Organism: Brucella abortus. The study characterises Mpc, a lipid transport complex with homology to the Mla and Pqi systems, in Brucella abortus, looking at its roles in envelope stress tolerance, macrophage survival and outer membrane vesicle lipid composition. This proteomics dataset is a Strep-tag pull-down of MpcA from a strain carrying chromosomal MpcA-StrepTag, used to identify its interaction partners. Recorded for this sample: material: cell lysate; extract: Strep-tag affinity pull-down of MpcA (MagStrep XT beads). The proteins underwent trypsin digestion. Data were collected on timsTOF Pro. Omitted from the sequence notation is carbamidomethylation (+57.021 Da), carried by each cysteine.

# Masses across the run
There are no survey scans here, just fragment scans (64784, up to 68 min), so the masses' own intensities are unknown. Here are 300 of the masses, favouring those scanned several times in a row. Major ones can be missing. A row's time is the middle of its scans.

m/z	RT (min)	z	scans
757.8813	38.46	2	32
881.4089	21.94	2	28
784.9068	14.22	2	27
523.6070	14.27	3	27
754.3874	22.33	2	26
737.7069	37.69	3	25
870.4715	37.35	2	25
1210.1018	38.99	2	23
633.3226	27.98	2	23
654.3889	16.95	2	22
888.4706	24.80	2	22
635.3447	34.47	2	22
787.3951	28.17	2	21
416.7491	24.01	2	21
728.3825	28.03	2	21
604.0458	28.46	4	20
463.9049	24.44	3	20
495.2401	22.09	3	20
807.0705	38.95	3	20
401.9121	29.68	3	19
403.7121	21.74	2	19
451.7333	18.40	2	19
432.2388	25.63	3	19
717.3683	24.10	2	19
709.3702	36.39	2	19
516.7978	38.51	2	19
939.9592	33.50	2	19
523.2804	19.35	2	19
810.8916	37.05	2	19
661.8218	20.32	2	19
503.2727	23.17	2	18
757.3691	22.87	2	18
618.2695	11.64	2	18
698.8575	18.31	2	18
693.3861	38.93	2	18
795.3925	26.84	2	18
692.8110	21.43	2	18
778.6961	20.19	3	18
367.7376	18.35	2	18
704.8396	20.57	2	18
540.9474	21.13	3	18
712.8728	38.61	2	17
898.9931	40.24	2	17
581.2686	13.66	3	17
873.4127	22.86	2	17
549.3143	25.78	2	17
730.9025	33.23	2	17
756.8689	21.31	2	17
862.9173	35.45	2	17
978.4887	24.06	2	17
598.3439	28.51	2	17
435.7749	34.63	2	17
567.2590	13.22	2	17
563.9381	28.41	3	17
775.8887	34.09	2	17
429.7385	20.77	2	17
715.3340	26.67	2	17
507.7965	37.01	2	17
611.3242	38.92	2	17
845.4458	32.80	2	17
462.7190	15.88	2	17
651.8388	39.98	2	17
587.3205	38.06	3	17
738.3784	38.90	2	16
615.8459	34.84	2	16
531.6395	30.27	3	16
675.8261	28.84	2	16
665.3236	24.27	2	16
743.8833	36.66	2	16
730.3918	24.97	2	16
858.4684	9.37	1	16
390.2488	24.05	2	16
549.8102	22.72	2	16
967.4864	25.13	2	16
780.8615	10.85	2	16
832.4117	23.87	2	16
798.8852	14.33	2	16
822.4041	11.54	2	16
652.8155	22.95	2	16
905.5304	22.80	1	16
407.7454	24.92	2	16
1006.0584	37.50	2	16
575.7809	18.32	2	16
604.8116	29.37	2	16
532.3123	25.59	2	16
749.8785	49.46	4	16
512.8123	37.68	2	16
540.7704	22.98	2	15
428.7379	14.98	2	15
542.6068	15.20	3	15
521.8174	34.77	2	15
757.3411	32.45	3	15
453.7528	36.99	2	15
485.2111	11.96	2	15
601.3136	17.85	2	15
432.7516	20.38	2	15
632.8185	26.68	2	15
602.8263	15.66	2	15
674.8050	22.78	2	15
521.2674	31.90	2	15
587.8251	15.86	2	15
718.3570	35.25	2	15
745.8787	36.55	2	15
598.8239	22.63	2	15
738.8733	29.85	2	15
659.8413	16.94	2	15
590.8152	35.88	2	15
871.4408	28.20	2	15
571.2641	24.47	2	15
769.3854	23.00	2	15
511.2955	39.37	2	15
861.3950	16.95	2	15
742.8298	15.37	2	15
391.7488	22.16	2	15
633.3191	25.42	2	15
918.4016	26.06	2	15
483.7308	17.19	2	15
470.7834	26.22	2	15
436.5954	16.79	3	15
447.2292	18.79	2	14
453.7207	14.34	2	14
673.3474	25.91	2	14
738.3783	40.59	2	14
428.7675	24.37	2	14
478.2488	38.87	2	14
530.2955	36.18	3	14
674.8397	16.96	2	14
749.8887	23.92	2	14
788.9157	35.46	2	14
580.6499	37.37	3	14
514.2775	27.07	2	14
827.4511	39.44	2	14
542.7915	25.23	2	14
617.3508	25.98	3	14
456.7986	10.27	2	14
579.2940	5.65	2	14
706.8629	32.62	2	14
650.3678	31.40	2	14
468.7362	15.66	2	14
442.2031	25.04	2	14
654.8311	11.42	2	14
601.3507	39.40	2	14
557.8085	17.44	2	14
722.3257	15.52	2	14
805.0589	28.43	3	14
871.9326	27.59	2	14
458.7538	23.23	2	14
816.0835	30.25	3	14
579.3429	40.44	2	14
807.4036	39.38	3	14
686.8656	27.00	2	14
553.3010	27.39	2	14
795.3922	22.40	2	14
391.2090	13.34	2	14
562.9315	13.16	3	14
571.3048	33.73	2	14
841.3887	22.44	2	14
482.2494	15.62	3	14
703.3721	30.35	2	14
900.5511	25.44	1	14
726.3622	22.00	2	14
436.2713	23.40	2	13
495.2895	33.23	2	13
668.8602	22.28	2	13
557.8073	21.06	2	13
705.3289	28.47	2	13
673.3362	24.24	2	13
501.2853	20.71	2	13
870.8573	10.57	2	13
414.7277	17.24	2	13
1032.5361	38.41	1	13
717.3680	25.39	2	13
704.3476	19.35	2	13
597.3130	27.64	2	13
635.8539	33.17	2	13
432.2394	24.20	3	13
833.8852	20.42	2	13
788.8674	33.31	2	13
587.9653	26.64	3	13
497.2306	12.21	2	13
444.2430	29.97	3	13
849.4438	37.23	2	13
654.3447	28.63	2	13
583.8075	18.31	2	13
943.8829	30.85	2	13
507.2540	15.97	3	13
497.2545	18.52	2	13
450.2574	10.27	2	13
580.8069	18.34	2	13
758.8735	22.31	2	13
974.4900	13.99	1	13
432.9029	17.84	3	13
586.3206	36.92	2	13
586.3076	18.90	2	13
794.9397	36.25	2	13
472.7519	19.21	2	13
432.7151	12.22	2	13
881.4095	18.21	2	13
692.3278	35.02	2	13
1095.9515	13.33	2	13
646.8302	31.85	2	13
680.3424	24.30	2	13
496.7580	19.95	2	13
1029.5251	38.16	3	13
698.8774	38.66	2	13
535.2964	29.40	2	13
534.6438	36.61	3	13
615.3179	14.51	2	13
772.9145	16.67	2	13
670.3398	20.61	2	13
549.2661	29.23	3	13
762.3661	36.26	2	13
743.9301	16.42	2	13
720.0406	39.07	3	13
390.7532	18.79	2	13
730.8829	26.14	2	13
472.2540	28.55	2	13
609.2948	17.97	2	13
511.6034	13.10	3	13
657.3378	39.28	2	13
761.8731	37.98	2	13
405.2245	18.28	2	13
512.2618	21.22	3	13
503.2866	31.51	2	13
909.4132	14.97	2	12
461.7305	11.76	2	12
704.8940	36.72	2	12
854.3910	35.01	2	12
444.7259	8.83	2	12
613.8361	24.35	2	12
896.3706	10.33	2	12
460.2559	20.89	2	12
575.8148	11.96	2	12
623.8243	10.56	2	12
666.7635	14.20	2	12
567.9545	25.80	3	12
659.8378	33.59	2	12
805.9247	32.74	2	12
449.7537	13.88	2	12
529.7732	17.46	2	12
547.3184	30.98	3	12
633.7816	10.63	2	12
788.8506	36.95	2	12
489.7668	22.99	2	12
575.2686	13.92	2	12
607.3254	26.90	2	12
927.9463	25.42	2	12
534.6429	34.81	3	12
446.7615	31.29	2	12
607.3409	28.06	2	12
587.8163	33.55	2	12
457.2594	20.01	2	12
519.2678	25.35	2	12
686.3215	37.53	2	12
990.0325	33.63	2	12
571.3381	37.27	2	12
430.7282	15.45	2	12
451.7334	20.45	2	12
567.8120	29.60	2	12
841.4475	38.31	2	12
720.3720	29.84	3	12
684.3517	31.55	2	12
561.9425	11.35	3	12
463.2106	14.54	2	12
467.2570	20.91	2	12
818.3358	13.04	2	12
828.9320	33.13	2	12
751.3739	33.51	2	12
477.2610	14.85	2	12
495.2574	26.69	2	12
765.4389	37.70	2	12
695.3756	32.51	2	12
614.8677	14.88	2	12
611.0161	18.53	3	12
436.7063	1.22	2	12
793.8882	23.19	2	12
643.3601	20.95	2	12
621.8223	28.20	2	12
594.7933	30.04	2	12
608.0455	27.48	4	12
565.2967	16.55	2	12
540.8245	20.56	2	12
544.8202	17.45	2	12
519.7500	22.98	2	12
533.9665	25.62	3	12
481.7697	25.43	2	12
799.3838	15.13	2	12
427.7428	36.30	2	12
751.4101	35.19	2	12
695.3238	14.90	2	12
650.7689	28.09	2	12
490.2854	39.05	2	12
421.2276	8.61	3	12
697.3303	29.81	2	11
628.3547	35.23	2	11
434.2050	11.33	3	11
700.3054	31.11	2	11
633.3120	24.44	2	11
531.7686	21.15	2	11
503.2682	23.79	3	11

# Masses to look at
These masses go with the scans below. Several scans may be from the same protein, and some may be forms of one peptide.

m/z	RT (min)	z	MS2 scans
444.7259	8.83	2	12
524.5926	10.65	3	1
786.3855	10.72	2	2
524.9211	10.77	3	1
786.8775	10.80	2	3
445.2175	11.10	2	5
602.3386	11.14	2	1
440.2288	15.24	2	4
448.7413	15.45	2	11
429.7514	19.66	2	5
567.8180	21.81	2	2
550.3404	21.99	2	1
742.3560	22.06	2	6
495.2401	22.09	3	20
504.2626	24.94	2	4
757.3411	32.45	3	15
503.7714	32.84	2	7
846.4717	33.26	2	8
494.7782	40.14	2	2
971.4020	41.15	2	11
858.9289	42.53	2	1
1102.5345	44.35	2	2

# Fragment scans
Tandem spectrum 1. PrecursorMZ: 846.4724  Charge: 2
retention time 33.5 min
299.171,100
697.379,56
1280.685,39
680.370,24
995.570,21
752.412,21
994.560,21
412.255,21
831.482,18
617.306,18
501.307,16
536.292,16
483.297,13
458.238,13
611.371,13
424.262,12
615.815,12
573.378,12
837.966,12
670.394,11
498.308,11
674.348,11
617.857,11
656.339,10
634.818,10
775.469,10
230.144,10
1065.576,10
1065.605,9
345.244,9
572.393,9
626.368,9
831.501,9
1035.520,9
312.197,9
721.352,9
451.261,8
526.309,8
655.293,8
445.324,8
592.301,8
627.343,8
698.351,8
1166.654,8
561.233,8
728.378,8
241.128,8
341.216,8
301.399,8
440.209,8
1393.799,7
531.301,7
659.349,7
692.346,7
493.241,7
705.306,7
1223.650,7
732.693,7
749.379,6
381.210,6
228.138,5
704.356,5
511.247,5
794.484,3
First choice: AVQIGGTAYGTTQVVVK (99%)
From: Dps family protein (BruAb1_2123, Q57AB5)
Fragment annotation:
299.171  b3+
697.379  y14++
1280.685  y13+
680.370  b8-H2O+
995.570  y9+ M+1
752.412  y15-H2O++
994.560  y9+
412.255  b4+
837.966  parent-NH3++
1065.605  y10+
345.244  y3+
831.501  y8+
451.261  b5-H2O+
627.343  b7+
1166.654  y11+
341.216  internal VQI
1223.650  y12+

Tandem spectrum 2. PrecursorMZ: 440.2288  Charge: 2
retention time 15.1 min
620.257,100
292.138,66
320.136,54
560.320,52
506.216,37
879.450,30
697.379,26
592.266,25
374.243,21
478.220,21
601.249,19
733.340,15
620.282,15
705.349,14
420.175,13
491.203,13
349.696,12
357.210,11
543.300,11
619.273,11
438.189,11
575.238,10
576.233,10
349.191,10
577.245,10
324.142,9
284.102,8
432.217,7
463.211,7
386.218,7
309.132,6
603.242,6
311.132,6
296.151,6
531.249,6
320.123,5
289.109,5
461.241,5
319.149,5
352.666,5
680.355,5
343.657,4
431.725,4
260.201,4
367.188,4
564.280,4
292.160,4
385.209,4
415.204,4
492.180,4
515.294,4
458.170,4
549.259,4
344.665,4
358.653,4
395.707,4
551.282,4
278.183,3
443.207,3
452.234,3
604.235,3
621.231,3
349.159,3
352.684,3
First choice: (-17.03)-QAHWNLK (99%)
From: Dps family protein (BruAb1_2123, Q57AB5)
Fragment annotation:
620.257  b5+
292.138  a3+
320.136  b3+
560.320  y4+
506.216  b4+
879.450  parent+
697.379  y5+
592.266  a5+
374.243  y3+
478.220  a4+
733.340  b6+
705.349  a6+
357.210  y3-NH3+
543.300  y4-NH3+
438.189  internal HWN
349.191  y5++
603.242  b5-NH3+
680.355  y5-NH3+
260.201  y2+

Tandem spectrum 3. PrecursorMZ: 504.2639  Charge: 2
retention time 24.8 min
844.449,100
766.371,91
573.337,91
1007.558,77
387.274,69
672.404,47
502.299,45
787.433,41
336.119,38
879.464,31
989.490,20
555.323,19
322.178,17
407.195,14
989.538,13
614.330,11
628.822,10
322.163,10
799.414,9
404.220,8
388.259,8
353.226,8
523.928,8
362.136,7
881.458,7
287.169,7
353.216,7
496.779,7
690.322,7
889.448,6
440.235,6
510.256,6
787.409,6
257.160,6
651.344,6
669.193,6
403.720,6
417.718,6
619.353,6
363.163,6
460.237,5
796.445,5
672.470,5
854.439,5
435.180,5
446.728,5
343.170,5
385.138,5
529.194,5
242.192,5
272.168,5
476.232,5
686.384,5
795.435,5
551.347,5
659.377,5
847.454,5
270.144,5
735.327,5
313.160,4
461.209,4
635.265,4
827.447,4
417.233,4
First choice: YGDVAN(+0.98)LVR (98%)
From: Dps family protein (BruAb1_2123, Q57AB5)
Fragment annotation:
844.449  y8+
573.337  y5+
387.274  y3+
672.404  y6+
502.299  y4+
787.433  y7+
336.119  b3+
407.195  a4+
287.169  y5++
257.160  y2-NH3+
435.180  b4+

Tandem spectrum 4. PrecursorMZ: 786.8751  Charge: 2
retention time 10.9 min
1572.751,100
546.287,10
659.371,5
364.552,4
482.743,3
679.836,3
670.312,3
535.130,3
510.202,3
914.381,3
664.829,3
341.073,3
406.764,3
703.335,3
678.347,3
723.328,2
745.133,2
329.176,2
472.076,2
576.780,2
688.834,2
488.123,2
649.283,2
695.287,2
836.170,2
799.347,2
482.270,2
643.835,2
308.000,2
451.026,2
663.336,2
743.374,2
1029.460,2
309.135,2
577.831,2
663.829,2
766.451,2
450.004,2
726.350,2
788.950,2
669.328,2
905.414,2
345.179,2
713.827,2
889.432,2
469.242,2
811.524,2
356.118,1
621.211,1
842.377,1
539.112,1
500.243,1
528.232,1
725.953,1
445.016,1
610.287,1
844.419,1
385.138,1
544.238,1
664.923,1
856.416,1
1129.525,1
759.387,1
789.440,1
First choice: SMHATRN(+0.98)DLPSNTK (65%)
From: Dps family protein (BruAb1_2123, Q57AB5), if the peptide is right
Fragment annotation:
1572.751  parent+
546.287  y5+
659.371  y6+
914.381  b8+
799.347  b7+
669.328  y12-NH3++
345.179  y3-NH3+
713.827  b13++
889.432  y8+
528.232  b5+

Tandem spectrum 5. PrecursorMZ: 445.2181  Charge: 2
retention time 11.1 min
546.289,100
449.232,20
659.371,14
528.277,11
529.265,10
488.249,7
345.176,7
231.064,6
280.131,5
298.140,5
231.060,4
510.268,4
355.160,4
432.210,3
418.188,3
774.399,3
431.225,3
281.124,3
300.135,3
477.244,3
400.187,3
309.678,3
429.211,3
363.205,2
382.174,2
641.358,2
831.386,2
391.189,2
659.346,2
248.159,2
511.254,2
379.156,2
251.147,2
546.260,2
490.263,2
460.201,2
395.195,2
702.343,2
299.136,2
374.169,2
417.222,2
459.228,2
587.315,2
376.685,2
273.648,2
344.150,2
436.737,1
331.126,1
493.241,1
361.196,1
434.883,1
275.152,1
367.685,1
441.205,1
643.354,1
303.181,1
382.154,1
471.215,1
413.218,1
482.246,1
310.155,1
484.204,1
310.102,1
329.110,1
First choice: N(+0.98)DLPSNTK (99%)
From: Dps family protein (BruAb1_2123, Q57AB5)
Fragment annotation:
546.289  y5+
449.232  y4+
659.371  y6+
528.277  y5-H2O+
529.265  y5-NH3+
345.176  y3-NH3+
231.060  b2+
432.210  y4-NH3+
774.399  y7+
431.225  y4-H2O+
281.124  internal PSN-H2O
641.358  y6-H2O+
248.159  y2+
299.136  internal PSN
273.648  y5++
344.150  b3+
441.205  b4+

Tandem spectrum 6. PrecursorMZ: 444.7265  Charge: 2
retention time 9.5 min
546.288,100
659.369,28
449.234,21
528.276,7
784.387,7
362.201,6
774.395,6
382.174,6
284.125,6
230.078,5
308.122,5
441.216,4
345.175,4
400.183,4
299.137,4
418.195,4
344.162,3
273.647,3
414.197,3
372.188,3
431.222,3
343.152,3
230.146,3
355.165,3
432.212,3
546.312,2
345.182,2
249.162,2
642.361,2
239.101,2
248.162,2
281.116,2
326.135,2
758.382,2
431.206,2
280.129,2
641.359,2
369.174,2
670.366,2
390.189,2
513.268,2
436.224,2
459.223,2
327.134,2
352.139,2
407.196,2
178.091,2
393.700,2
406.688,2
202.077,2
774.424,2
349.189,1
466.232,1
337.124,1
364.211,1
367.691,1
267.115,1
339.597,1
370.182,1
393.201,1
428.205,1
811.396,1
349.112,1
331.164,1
Against scan 5, this peptide measures about 0.98 Da lighter. The peaks in common include that scan's y2+, y4+, y5+, y5++, y6+ and y7+. Moved by the same mass: scan 5's b2+ to 230.078.
First choice: NDLPSNTK (99%)
From: Dps family protein (BruAb1_2123, Q57AB5)
Fragment annotation:
546.288  y5+
659.369  y6+
449.234  y4+
528.276  y5-H2O+
362.201  y3+
774.395  y7+
230.078  b2+
345.175  y3-NH3+
400.183  internal PSNT
299.137  internal PSN
273.647  y5++
431.222  y4-H2O+
230.146  y2-H2O+
432.212  y4-NH3+
248.162  y2+
326.135  b3-NH3+
641.359  y6-H2O+

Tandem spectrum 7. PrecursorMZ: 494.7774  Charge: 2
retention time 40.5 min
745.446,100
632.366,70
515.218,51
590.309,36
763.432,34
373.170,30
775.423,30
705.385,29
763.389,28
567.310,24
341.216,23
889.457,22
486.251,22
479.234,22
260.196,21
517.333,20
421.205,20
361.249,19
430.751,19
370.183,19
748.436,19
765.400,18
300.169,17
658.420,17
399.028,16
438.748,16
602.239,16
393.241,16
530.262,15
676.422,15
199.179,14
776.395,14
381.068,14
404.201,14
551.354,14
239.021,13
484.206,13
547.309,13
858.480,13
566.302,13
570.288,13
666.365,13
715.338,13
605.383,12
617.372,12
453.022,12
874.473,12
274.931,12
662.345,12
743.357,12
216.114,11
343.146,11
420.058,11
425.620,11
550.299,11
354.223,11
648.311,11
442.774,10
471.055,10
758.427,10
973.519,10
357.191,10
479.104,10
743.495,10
First choice: GWLDSGILK (98%)
From: Pyrroline-5-carboxylate reductase (proC, Q578R1)
Fragment annotation:
745.446  y7+
632.366  y6+
260.196  y2+
517.333  y5+
216.114  a2+
357.191  b3+

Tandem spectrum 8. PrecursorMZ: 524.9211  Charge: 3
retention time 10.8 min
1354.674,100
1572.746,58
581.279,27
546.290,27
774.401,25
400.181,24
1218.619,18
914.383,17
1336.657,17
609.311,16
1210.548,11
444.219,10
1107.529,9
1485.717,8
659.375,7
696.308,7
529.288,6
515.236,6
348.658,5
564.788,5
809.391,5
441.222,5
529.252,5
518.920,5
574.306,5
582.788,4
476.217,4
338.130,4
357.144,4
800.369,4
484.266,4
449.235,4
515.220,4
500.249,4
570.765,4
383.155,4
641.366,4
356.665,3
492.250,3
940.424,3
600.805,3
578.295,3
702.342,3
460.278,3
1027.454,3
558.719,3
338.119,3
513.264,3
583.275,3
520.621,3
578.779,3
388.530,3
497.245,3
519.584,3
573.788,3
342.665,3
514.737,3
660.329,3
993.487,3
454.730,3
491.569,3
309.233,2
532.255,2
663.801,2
Compared with scan 5, the neutral mass is about 683.32 Da heavier. Recurring here: scan 5's y4+, y5+, y6+ and y7+. Moved by the same mass: that scan's b2+ to 914.383 (b8+ here).
First choice: SMHATRN(+0.98)DLPSNTK (99%)
From: Dps family protein (BruAb1_2123, Q57AB5)
Fragment annotation:
1354.674  y12+
1572.746  parent+
546.290  y5+
774.401  y7+
400.181  b7++
914.383  b8+
1336.657  y12-H2O+
609.311  y11++
444.219  internal ATRN(+0.98)
1485.717  y13+
659.375  y6+
564.788  y10-H2O++
518.920  parent-H2O+++
338.130  b3-H2O+
449.235  y4+
500.249  internal RN(+0.98)DL
641.366  y6-H2O+
573.788  y10++
342.665  b6++

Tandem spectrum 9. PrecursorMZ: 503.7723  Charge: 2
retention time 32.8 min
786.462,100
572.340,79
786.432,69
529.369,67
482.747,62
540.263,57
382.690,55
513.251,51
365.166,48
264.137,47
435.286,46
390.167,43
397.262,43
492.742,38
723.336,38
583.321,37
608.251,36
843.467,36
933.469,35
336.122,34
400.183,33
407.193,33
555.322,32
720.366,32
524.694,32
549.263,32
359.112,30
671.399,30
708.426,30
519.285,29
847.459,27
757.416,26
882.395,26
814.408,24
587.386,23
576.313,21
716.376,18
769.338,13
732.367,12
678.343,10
Relative to scan 3, this peptide measures about 0.98 Da lighter. The peaks in common include scan 3's b3+. Moved by the same mass: scan 3's y5+ to 572.340, y7+ to 786.432, y8+ to 843.467.
First choice: YGDVANLVR (98%)
From: Dps family protein (BruAb1_2123, Q57AB5)
Fragment annotation:
572.340  y5+
786.432  y7+
843.467  y8+
336.122  b3+
555.322  y5-NH3+
814.408  b8-H2O+

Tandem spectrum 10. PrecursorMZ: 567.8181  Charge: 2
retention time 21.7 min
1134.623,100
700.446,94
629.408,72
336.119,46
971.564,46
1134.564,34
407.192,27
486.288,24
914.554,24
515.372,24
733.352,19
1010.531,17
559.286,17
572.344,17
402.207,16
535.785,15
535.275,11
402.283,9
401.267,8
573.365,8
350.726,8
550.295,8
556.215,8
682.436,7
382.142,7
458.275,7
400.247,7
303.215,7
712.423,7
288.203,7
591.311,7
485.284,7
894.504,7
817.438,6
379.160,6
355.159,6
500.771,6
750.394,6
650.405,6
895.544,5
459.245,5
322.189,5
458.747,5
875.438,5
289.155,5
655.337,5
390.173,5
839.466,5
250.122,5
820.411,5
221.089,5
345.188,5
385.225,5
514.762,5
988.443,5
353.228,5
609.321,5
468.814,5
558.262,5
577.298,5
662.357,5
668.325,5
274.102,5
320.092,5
Relative to scan 9, the neutral mass is about 128.09 Da heavier. Shared peaks include scan 9's b3+. Shifted by that mass: scan 9's y5+ to 700.446 (y6+ here), y8+ to 971.564 (y9+ here).
First choice: YGDVANLVRK (99%)
From: Dps family protein (BruAb1_2123, Q57AB5)
Fragment annotation:
1134.623  parent+
700.446  y6+
629.408  y5+
336.119  b3+
971.564  y9+
486.288  y9++
914.554  y8+
515.372  y4+
733.352  b7+
402.283  y3+
350.726  y6++
303.215  y2+
221.089  b2+

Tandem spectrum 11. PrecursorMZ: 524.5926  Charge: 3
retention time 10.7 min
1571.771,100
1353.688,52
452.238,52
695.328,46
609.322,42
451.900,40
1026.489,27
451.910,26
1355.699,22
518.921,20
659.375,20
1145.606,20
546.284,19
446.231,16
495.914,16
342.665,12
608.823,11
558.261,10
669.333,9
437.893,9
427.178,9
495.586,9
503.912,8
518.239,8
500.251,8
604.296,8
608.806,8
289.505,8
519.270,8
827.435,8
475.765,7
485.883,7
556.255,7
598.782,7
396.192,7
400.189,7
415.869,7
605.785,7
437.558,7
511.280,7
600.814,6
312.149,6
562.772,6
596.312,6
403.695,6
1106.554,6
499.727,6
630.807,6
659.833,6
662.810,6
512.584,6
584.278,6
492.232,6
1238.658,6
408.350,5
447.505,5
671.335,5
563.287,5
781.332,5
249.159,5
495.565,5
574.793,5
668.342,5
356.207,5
Relative to scan 8, this peptide measures about 0.99 Da lighter. Recurring here: scan 8's b6++, y5+ and y6+. Shifted by that mass, divided by the ion's charge: scan 8's y11++ to 608.823, y12+ to 1353.688.
First choice: SMHATRNDLPSNTK (99%)
From: Dps family protein (BruAb1_2123, Q57AB5)
Fragment annotation:
1571.771  parent+
1353.688  y12+
452.238  y12+++ M+1
451.900  y12+++
1026.489  b9+
518.921  parent-NH3+++
659.375  y6+
1145.606  y10+
546.284  y5+
342.665  b6++
608.823  y11++
427.178  b4+
495.586  y13+++
605.785  b11++
662.810  b12++
781.332  b7-NH3+
668.342  y12-H2O++

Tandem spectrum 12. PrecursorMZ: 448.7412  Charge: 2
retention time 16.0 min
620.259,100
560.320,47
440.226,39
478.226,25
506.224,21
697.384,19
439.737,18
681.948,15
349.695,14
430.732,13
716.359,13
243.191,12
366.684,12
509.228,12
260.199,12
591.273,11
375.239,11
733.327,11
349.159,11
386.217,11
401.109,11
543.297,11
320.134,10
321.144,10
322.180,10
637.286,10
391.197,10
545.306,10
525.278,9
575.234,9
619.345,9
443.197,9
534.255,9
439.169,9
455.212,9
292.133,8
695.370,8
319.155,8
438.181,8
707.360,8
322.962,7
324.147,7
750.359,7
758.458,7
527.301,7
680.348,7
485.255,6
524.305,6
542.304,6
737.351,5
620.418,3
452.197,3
Relative to scan 2, this peptide measures about 17.02 Da heavier. The peaks in common include that scan's y2+, y4+ and y5+. Shifted by that mass: scan 2's b5+ to 637.286, b6+ to 750.359.
First choice: QAHWNLK (90%)
From: Dps family protein (BruAb1_2123, Q57AB5)
Fragment annotation:
620.259  b5-NH3+
560.320  y4+
440.226  parent-NH3++
506.224  b4-NH3+
697.384  y5+
439.737  parent-H2O++
366.684  b6-H2O++
509.228  internal AHWN
260.199  y2+
733.327  b6-NH3+
543.297  y4-NH3+
320.134  b3-NH3+
637.286  b5+
319.155  b3-H2O+
324.147  internal HW
750.359  b6+
680.348  y5-NH3+

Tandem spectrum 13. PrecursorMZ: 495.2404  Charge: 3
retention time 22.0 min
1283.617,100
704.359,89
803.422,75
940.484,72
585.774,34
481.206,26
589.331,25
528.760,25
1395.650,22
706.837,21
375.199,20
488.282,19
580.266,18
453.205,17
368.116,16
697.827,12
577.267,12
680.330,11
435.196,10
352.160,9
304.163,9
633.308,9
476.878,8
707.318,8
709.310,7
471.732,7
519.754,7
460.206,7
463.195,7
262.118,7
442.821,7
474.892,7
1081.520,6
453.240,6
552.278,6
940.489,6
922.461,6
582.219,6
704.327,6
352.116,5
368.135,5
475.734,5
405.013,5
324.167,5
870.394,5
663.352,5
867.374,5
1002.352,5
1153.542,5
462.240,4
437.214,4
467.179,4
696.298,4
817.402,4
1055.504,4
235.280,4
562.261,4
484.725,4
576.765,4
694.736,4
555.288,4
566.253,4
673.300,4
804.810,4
First choice: AELDDHVDTIAER (99%)
From: Dps family protein (BruAb1_2123, Q57AB5)
Fragment annotation:
1283.617  y11+
704.359  y6+
803.422  y7+
940.484  y8+
585.774  y10++
481.206  internal LDDH
589.331  y5+
1395.650  y12-NH3+
706.837  y12++
375.199  y3+
488.282  y4+
697.827  y12-H2O++
577.267  y10-NH3++
352.160  internal DHV
304.163  y2+
633.308  y11-H2O++
519.754  y9-NH3++
462.240  y8-NH3++
1055.504  y9+
576.765  y10-H2O++

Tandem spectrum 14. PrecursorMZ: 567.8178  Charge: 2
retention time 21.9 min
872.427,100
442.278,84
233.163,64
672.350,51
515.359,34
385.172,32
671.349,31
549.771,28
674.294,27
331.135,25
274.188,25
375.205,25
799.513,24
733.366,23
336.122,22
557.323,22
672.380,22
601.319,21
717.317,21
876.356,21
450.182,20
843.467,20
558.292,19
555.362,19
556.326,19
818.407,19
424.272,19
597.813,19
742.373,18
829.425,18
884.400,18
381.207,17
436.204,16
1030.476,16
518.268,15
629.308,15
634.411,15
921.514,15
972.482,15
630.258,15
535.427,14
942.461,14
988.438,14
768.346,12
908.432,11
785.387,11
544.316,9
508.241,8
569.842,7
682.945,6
Same precursor as scan 10 and at about the same time. Recurring here: that scan's b3+, b7+ and y4+.
First choice: YGDVANLVRK (90%)
From: Dps family protein (BruAb1_2123, Q57AB5)
Fragment annotation:
515.359  y4+
799.513  y7+
733.366  b7+
336.122  b3+
Probably co-isolated: LFSNDNPAVR/2 at m/z 566.79, with y2+ 274.188, y4+ 442.278, y6+ 671.349, y7+ 785.387, y8+ 872.427

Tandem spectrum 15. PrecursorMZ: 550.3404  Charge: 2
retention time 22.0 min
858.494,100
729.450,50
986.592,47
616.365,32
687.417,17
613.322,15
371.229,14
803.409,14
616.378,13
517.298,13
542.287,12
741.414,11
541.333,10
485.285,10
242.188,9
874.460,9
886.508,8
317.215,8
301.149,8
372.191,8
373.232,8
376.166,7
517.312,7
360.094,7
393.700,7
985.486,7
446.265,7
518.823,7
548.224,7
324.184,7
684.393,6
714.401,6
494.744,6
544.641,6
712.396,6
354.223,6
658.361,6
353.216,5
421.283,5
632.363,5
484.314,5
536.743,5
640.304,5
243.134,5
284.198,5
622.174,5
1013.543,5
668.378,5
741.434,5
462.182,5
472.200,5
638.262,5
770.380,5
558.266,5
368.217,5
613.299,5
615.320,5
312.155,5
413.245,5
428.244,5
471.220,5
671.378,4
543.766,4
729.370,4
First choice: LKELVAEAVK (99%)
From: Pyrroline-5-carboxylate reductase (proC, Q578R1)
Fragment annotation:
858.494  y8+
729.450  y7+
986.592  y9+
616.365  y6+
371.229  b3+
517.298  y5+
541.333  parent-H2O++
485.285  y9-NH3++
242.188  b2+
317.215  y3+
446.265  y4+
353.216  b3-H2O+
484.314  b4+
243.134  internal EL
284.198  internal LVA
428.244  y4-H2O+

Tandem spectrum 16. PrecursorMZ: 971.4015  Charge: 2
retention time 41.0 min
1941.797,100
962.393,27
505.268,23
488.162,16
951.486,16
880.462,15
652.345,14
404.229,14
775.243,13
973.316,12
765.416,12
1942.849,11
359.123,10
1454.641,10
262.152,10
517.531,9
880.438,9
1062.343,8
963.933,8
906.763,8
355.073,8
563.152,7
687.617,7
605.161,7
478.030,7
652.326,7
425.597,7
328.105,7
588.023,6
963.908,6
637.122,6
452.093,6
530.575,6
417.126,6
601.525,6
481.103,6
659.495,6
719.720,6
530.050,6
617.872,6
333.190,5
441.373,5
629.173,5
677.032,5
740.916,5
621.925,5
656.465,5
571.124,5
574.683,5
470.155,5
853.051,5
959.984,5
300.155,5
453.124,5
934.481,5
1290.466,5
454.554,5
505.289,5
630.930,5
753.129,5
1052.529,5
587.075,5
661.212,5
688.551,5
First choice: DADDAGDDDTADIFTAASR (99%)
From: Dps family protein (BruAb1_2123, Q57AB5)
Fragment annotation:
1941.797  parent+
962.393  parent-H2O++
505.268  y5+
488.162  b5+
951.486  y9+
880.462  y8+
652.345  y6+
404.229  y4+
775.243  b8+
973.316  b10-H2O+
765.416  y7+
359.123  internal DDAG
1454.641  y14+
262.152  y2+
1062.343  b11+
417.126  b4+
333.190  y3+
470.155  b5-H2O+
300.155  internal ADI
934.481  y9-NH3+
1290.466  b13+
1052.529  y10+

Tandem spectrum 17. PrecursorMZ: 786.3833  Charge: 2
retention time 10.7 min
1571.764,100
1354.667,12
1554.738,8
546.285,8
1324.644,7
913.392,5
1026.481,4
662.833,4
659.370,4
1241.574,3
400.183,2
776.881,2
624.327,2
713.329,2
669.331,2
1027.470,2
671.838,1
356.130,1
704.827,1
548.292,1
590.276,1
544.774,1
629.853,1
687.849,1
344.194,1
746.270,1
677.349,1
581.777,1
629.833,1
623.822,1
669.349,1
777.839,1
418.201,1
Same neutral mass as scan 11, in a different charge state and at about the same time. Recurring here: that scan's b9+, y5+ and y6+.
First choice: SMHATRNDLPSNTK (90%)
From: Dps family protein (BruAb1_2123, Q57AB5)
Fragment annotation:
1571.764  parent+
546.285  y5+
913.392  b8+
1026.481  b9+
659.370  y6+
713.329  b13++
704.827  b13-NH3++
344.194  y3-H2O+
677.349  y12++

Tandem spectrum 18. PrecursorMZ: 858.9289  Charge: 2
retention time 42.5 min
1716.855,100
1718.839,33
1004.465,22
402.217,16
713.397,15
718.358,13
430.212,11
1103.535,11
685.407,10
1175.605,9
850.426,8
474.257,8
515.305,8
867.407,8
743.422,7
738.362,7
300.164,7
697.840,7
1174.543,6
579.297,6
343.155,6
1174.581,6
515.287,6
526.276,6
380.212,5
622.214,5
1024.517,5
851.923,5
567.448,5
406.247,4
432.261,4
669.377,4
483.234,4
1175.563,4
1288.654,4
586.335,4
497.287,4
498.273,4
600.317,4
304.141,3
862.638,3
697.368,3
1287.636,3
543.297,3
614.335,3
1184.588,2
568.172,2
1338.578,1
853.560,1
First choice: GPQFIAVHEMLDGFR (90%)
From: Dps family protein (BruAb1_2123, Q57AB5)
Fragment annotation:
1716.855  parent+
1004.465  y8+
402.217  a4+
713.397  b7+
430.212  b4+
1103.535  y9+
685.407  a7+
850.426  parent-NH3++
867.407  y7+
738.362  y6+
1174.581  y10+
526.276  b5-NH3+
586.335  a6+
1287.636  y11+
543.297  b5+
614.335  b6+

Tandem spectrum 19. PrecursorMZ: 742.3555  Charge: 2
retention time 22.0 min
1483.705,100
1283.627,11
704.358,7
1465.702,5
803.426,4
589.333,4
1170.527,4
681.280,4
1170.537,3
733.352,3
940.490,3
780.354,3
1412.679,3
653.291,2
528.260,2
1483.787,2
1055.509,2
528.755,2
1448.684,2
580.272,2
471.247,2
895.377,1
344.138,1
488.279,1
The same neutral mass as scan 13, in a different charge state and at about the same time. The peaks in common include that scan's y4+, y5+, y6+, y7+, y8+, y9+ and y11+.
First choice: AELDDHVDTIAER (99%)
From: Dps family protein (BruAb1_2123, Q57AB5)
Fragment annotation:
1483.705  parent+
1283.627  y11+
704.358  y6+
803.426  y7+
589.333  y5+
681.280  b6+
1170.537  y10+
733.352  parent-H2O++
940.490  y8+
780.354  b7+
1412.679  y12+
653.291  a6+
528.260  y9++
1055.509  y9+
471.247  y4-NH3+
895.377  b8+
488.279  y4+

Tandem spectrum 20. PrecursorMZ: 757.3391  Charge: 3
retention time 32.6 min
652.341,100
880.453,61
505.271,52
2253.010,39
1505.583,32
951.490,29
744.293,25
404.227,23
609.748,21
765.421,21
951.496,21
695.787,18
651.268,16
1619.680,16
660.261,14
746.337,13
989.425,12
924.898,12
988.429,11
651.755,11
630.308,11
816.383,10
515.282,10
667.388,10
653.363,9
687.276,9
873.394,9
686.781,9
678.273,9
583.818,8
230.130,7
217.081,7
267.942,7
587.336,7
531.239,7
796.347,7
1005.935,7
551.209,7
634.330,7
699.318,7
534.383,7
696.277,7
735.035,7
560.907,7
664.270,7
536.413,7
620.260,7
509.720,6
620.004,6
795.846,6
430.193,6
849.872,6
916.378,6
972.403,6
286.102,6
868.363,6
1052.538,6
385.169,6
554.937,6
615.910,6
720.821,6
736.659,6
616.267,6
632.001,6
Relative to scan 16, the neutral mass is about 328.21 Da heavier. The peaks in common include that scan's y4+, y5+, y6+, y7+, y8+, y9+ and y10+. Shifted by that mass: that scan's b5+ to 816.383 (b8+ here).
First choice: SIKDADDAGDDDTADIFTAASR (99%)
From: Dps family protein (BruAb1_2123, Q57AB5)
Fragment annotation:
652.341  y6+
880.453  y8+
505.271  y5+
1505.583  b15+
951.490  y9+
744.293  b15-H2O++
404.227  y4+
609.748  b12++
765.421  y7+
695.787  b14++
651.268  b13-H2O++
660.261  b13++
989.425  b10+ M+1
924.898  b18-H2O++
988.429  b10+
651.755  b13-NH3++
630.308  b6+
816.383  b8+
515.282  b5+
687.276  b14-NH3++
873.394  b9+
686.781  b14-H2O++
217.081  internal DT
634.330  y6-H2O+
699.318  y13++
430.193  internal KDAD
1052.538  y10+

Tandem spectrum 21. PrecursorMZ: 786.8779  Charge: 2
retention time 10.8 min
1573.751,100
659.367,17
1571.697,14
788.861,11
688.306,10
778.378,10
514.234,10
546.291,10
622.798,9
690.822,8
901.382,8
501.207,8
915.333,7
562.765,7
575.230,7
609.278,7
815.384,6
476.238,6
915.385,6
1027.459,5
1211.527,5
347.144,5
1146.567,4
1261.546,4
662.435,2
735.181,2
Relative to scan 11, this peptide measures about 0.99 Da heavier. Recurring here: scan 11's y5+ and y6+. Moved by the same mass: that scan's b9+ to 1027.459, y10+ to 1146.567.
First choice: SMHATRN(+0.98)DLPSNTK (75%)
From: Dps family protein (BruAb1_2123, Q57AB5), if the peptide is right
Fragment annotation:
659.367  y6+
514.234  b9++
546.291  y5+
562.765  b10++
1027.459  b9+
1211.527  b11+
1146.567  y10+

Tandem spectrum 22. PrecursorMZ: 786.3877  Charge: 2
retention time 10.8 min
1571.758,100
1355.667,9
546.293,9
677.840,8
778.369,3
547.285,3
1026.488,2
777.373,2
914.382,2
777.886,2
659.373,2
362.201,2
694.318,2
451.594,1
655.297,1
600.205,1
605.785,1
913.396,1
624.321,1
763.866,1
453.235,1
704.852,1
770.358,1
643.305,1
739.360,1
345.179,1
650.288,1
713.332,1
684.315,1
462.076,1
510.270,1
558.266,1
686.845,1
Same neutral mass as scan 11, at another charge and at about the same time. The peaks in common include that scan's b9+, b11++, y5+ and y6+.
First choice: SMHATRNDLPSNTK (90%)
From: Dps family protein (BruAb1_2123, Q57AB5)
Fragment annotation:
1571.758  parent+
546.293  y5+
1026.488  b9+
777.373  parent-H2O++
659.373  y6+
362.201  y3+
605.785  b11++
913.396  b8+
345.179  y3-NH3+
713.332  b13++
684.315  b6+

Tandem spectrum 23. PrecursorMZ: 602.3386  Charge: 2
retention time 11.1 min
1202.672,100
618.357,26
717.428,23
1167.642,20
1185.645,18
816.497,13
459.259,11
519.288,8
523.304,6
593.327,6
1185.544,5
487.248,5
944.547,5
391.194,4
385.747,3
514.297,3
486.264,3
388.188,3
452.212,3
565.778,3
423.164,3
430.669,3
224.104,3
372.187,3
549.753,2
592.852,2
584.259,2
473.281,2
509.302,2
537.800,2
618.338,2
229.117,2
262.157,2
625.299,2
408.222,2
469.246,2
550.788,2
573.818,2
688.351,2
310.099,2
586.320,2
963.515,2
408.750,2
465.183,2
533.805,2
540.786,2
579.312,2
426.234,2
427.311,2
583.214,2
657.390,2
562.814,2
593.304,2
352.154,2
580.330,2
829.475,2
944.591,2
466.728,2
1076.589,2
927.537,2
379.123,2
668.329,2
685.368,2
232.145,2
First choice: GTTQVVVKESR (99%)
From: Dps family protein (BruAb1_2123, Q57AB5)
Fragment annotation:
618.357  y5+
717.428  y6+
816.497  y7+
459.259  a5+
519.288  y4+
523.304  y9++
593.327  parent-H2O++
487.248  b5+
944.547  y8+
391.194  y3+
514.297  y9-H2O++
388.188  b4+
469.246  b5-H2O+
573.818  y10++
586.320  b6+
408.750  y7++
927.537  y8-NH3+

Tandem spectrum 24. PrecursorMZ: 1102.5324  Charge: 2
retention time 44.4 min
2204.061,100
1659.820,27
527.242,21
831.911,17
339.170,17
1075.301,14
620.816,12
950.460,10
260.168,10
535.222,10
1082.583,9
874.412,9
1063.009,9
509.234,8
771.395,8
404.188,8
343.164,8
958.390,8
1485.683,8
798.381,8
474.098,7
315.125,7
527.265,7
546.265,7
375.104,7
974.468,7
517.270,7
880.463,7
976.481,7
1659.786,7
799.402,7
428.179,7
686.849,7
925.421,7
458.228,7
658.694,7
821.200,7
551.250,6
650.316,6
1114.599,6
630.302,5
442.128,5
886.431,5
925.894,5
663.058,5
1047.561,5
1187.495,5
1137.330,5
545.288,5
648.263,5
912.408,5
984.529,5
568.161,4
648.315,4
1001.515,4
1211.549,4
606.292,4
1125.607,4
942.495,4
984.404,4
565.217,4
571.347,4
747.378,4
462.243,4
First choice: EQVTSPN(+0.98)GTTAAALDVLMGGDR (80%)
From: Pyrroline-5-carboxylate reductase (proC, Q578R1), if the peptide is right
Fragment annotation:
527.242  b5-H2O+
339.170  b3-H2O+
535.222  y5+
404.188  y4+
1659.786  y17+
686.849  y14-H2O++
458.228  b4+
630.302  y6-H2O+
648.315  y6+
1211.549  b13-H2O+
747.378  y7+

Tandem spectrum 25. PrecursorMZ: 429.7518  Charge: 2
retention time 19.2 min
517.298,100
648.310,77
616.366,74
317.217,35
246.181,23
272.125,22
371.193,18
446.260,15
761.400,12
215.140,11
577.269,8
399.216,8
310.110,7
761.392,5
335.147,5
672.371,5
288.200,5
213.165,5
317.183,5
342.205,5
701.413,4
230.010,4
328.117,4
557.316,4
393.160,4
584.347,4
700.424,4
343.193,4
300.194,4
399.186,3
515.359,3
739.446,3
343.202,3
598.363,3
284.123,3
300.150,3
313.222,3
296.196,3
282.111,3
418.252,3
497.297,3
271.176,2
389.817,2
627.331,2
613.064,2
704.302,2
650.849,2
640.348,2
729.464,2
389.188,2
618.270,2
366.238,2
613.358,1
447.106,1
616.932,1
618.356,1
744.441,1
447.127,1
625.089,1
Relative to scan 15, this peptide measures about 241.18 Da lighter. The peaks in common include scan 15's y3+, y4+, y5+ and y6+.
First choice: ELVAEAVK (99%)
From: Pyrroline-5-carboxylate reductase (proC, Q578R1)
Fragment annotation:
517.298  y5+
616.366  y6+
317.217  y3+
246.181  y2+
272.125  internal AEA
371.193  internal VAEA
446.260  y4+
215.140  a2+
342.205  b3+
300.194  y3-NH3+

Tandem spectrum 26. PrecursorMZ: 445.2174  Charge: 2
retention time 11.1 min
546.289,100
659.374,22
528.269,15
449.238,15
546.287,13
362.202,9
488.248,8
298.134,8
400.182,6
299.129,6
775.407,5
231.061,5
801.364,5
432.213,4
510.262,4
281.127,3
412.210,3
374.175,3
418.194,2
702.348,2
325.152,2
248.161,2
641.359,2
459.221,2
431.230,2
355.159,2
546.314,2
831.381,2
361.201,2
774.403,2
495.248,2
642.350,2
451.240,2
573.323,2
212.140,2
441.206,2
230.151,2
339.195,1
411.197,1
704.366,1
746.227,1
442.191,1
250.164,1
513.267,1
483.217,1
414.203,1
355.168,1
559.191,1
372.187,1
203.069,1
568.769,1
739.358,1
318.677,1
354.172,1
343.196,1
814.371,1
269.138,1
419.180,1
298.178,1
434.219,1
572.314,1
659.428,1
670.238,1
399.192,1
Same precursor as scan 5 and at about the same time. Recurring here: scan 5's b2+, b4+, y2+, y4+, y5+, y6+ and y7+.
First choice: N(+0.98)DLPSNTK (99%)
From: Dps family protein (BruAb1_2123, Q57AB5)
Fragment annotation:
659.374  y6+
528.269  y5-H2O+
449.238  y4+
546.287  y5+
362.202  y3+
400.182  internal PSNT
231.061  b2+
432.213  y4-NH3+
248.161  y2+
641.359  y6-H2O+
431.230  y4-H2O+
774.403  y7+
642.350  y6-NH3+
441.206  b4+
230.151  y2-H2O+
203.069  a2+
298.178  internal LPS

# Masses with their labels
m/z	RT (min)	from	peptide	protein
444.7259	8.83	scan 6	NDLPSNTK	Dps family protein (Q57AB5)
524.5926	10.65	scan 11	SMHATRNDLPSNTK	Dps family protein (Q57AB5)
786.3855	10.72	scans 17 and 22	SMHATRNDLPSNTK	Dps family protein (Q57AB5)
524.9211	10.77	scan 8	SMHATRN(+0.98)DLPSNTK	Dps family protein (Q57AB5)
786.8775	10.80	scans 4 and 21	SMHATRN(+0.98)DLPSNTK (uncertain)	Dps family protein (Q57AB5), if the peptide is right
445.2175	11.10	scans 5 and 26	N(+0.98)DLPSNTK	Dps family protein (Q57AB5)
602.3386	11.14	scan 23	GTTQVVVKESR	Dps family protein (Q57AB5)
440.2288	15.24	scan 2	(-17.03)-QAHWNLK	Dps family protein (Q57AB5)
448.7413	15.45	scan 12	QAHWNLK	Dps family protein (Q57AB5)
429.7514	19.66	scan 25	ELVAEAVK	proC
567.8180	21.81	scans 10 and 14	YGDVANLVRK	Dps family protein (Q57AB5)
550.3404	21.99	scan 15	LKELVAEAVK	proC
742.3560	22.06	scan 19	AELDDHVDTIAER	Dps family protein (Q57AB5)
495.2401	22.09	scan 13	AELDDHVDTIAER	Dps family protein (Q57AB5)
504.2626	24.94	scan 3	YGDVAN(+0.98)LVR	Dps family protein (Q57AB5)
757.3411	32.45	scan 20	SIKDADDAGDDDTADIFTAASR	Dps family protein (Q57AB5)
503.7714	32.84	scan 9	YGDVANLVR	Dps family protein (Q57AB5)
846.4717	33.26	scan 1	AVQIGGTAYGTTQVVVK	Dps family protein (Q57AB5)
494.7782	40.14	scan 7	GWLDSGILK	proC
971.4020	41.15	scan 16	DADDAGDDDTADIFTAASR	Dps family protein (Q57AB5)
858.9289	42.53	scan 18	GPQFIAVHEMLDGFR	Dps family protein (Q57AB5)
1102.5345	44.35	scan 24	EQVTSPN(+0.98)GTTAAALDVLMGGDR (uncertain)	proC, if the peptide is right

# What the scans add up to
- Scans 1, 2, 3, 5, 6, 8, 9, 10, 11, 12, 13, 14, 16, 17, 18, 19, 20, 22, 23 and 26: 11 peptides of Dps family protein (BruAb1_2123, Q57AB5). These scans cover residues 5-18, 41-95 and 117-148 of its 165 residues. Scans 4 and 21 may belong here too.
- Scans 7, 15 and 25: 3 peptides of Pyrroline-5-carboxylate reductase (proC, Q578R1). These scans cover residues 20-28 and 250-259 of its 271 residues. Scan 24 may belong here too.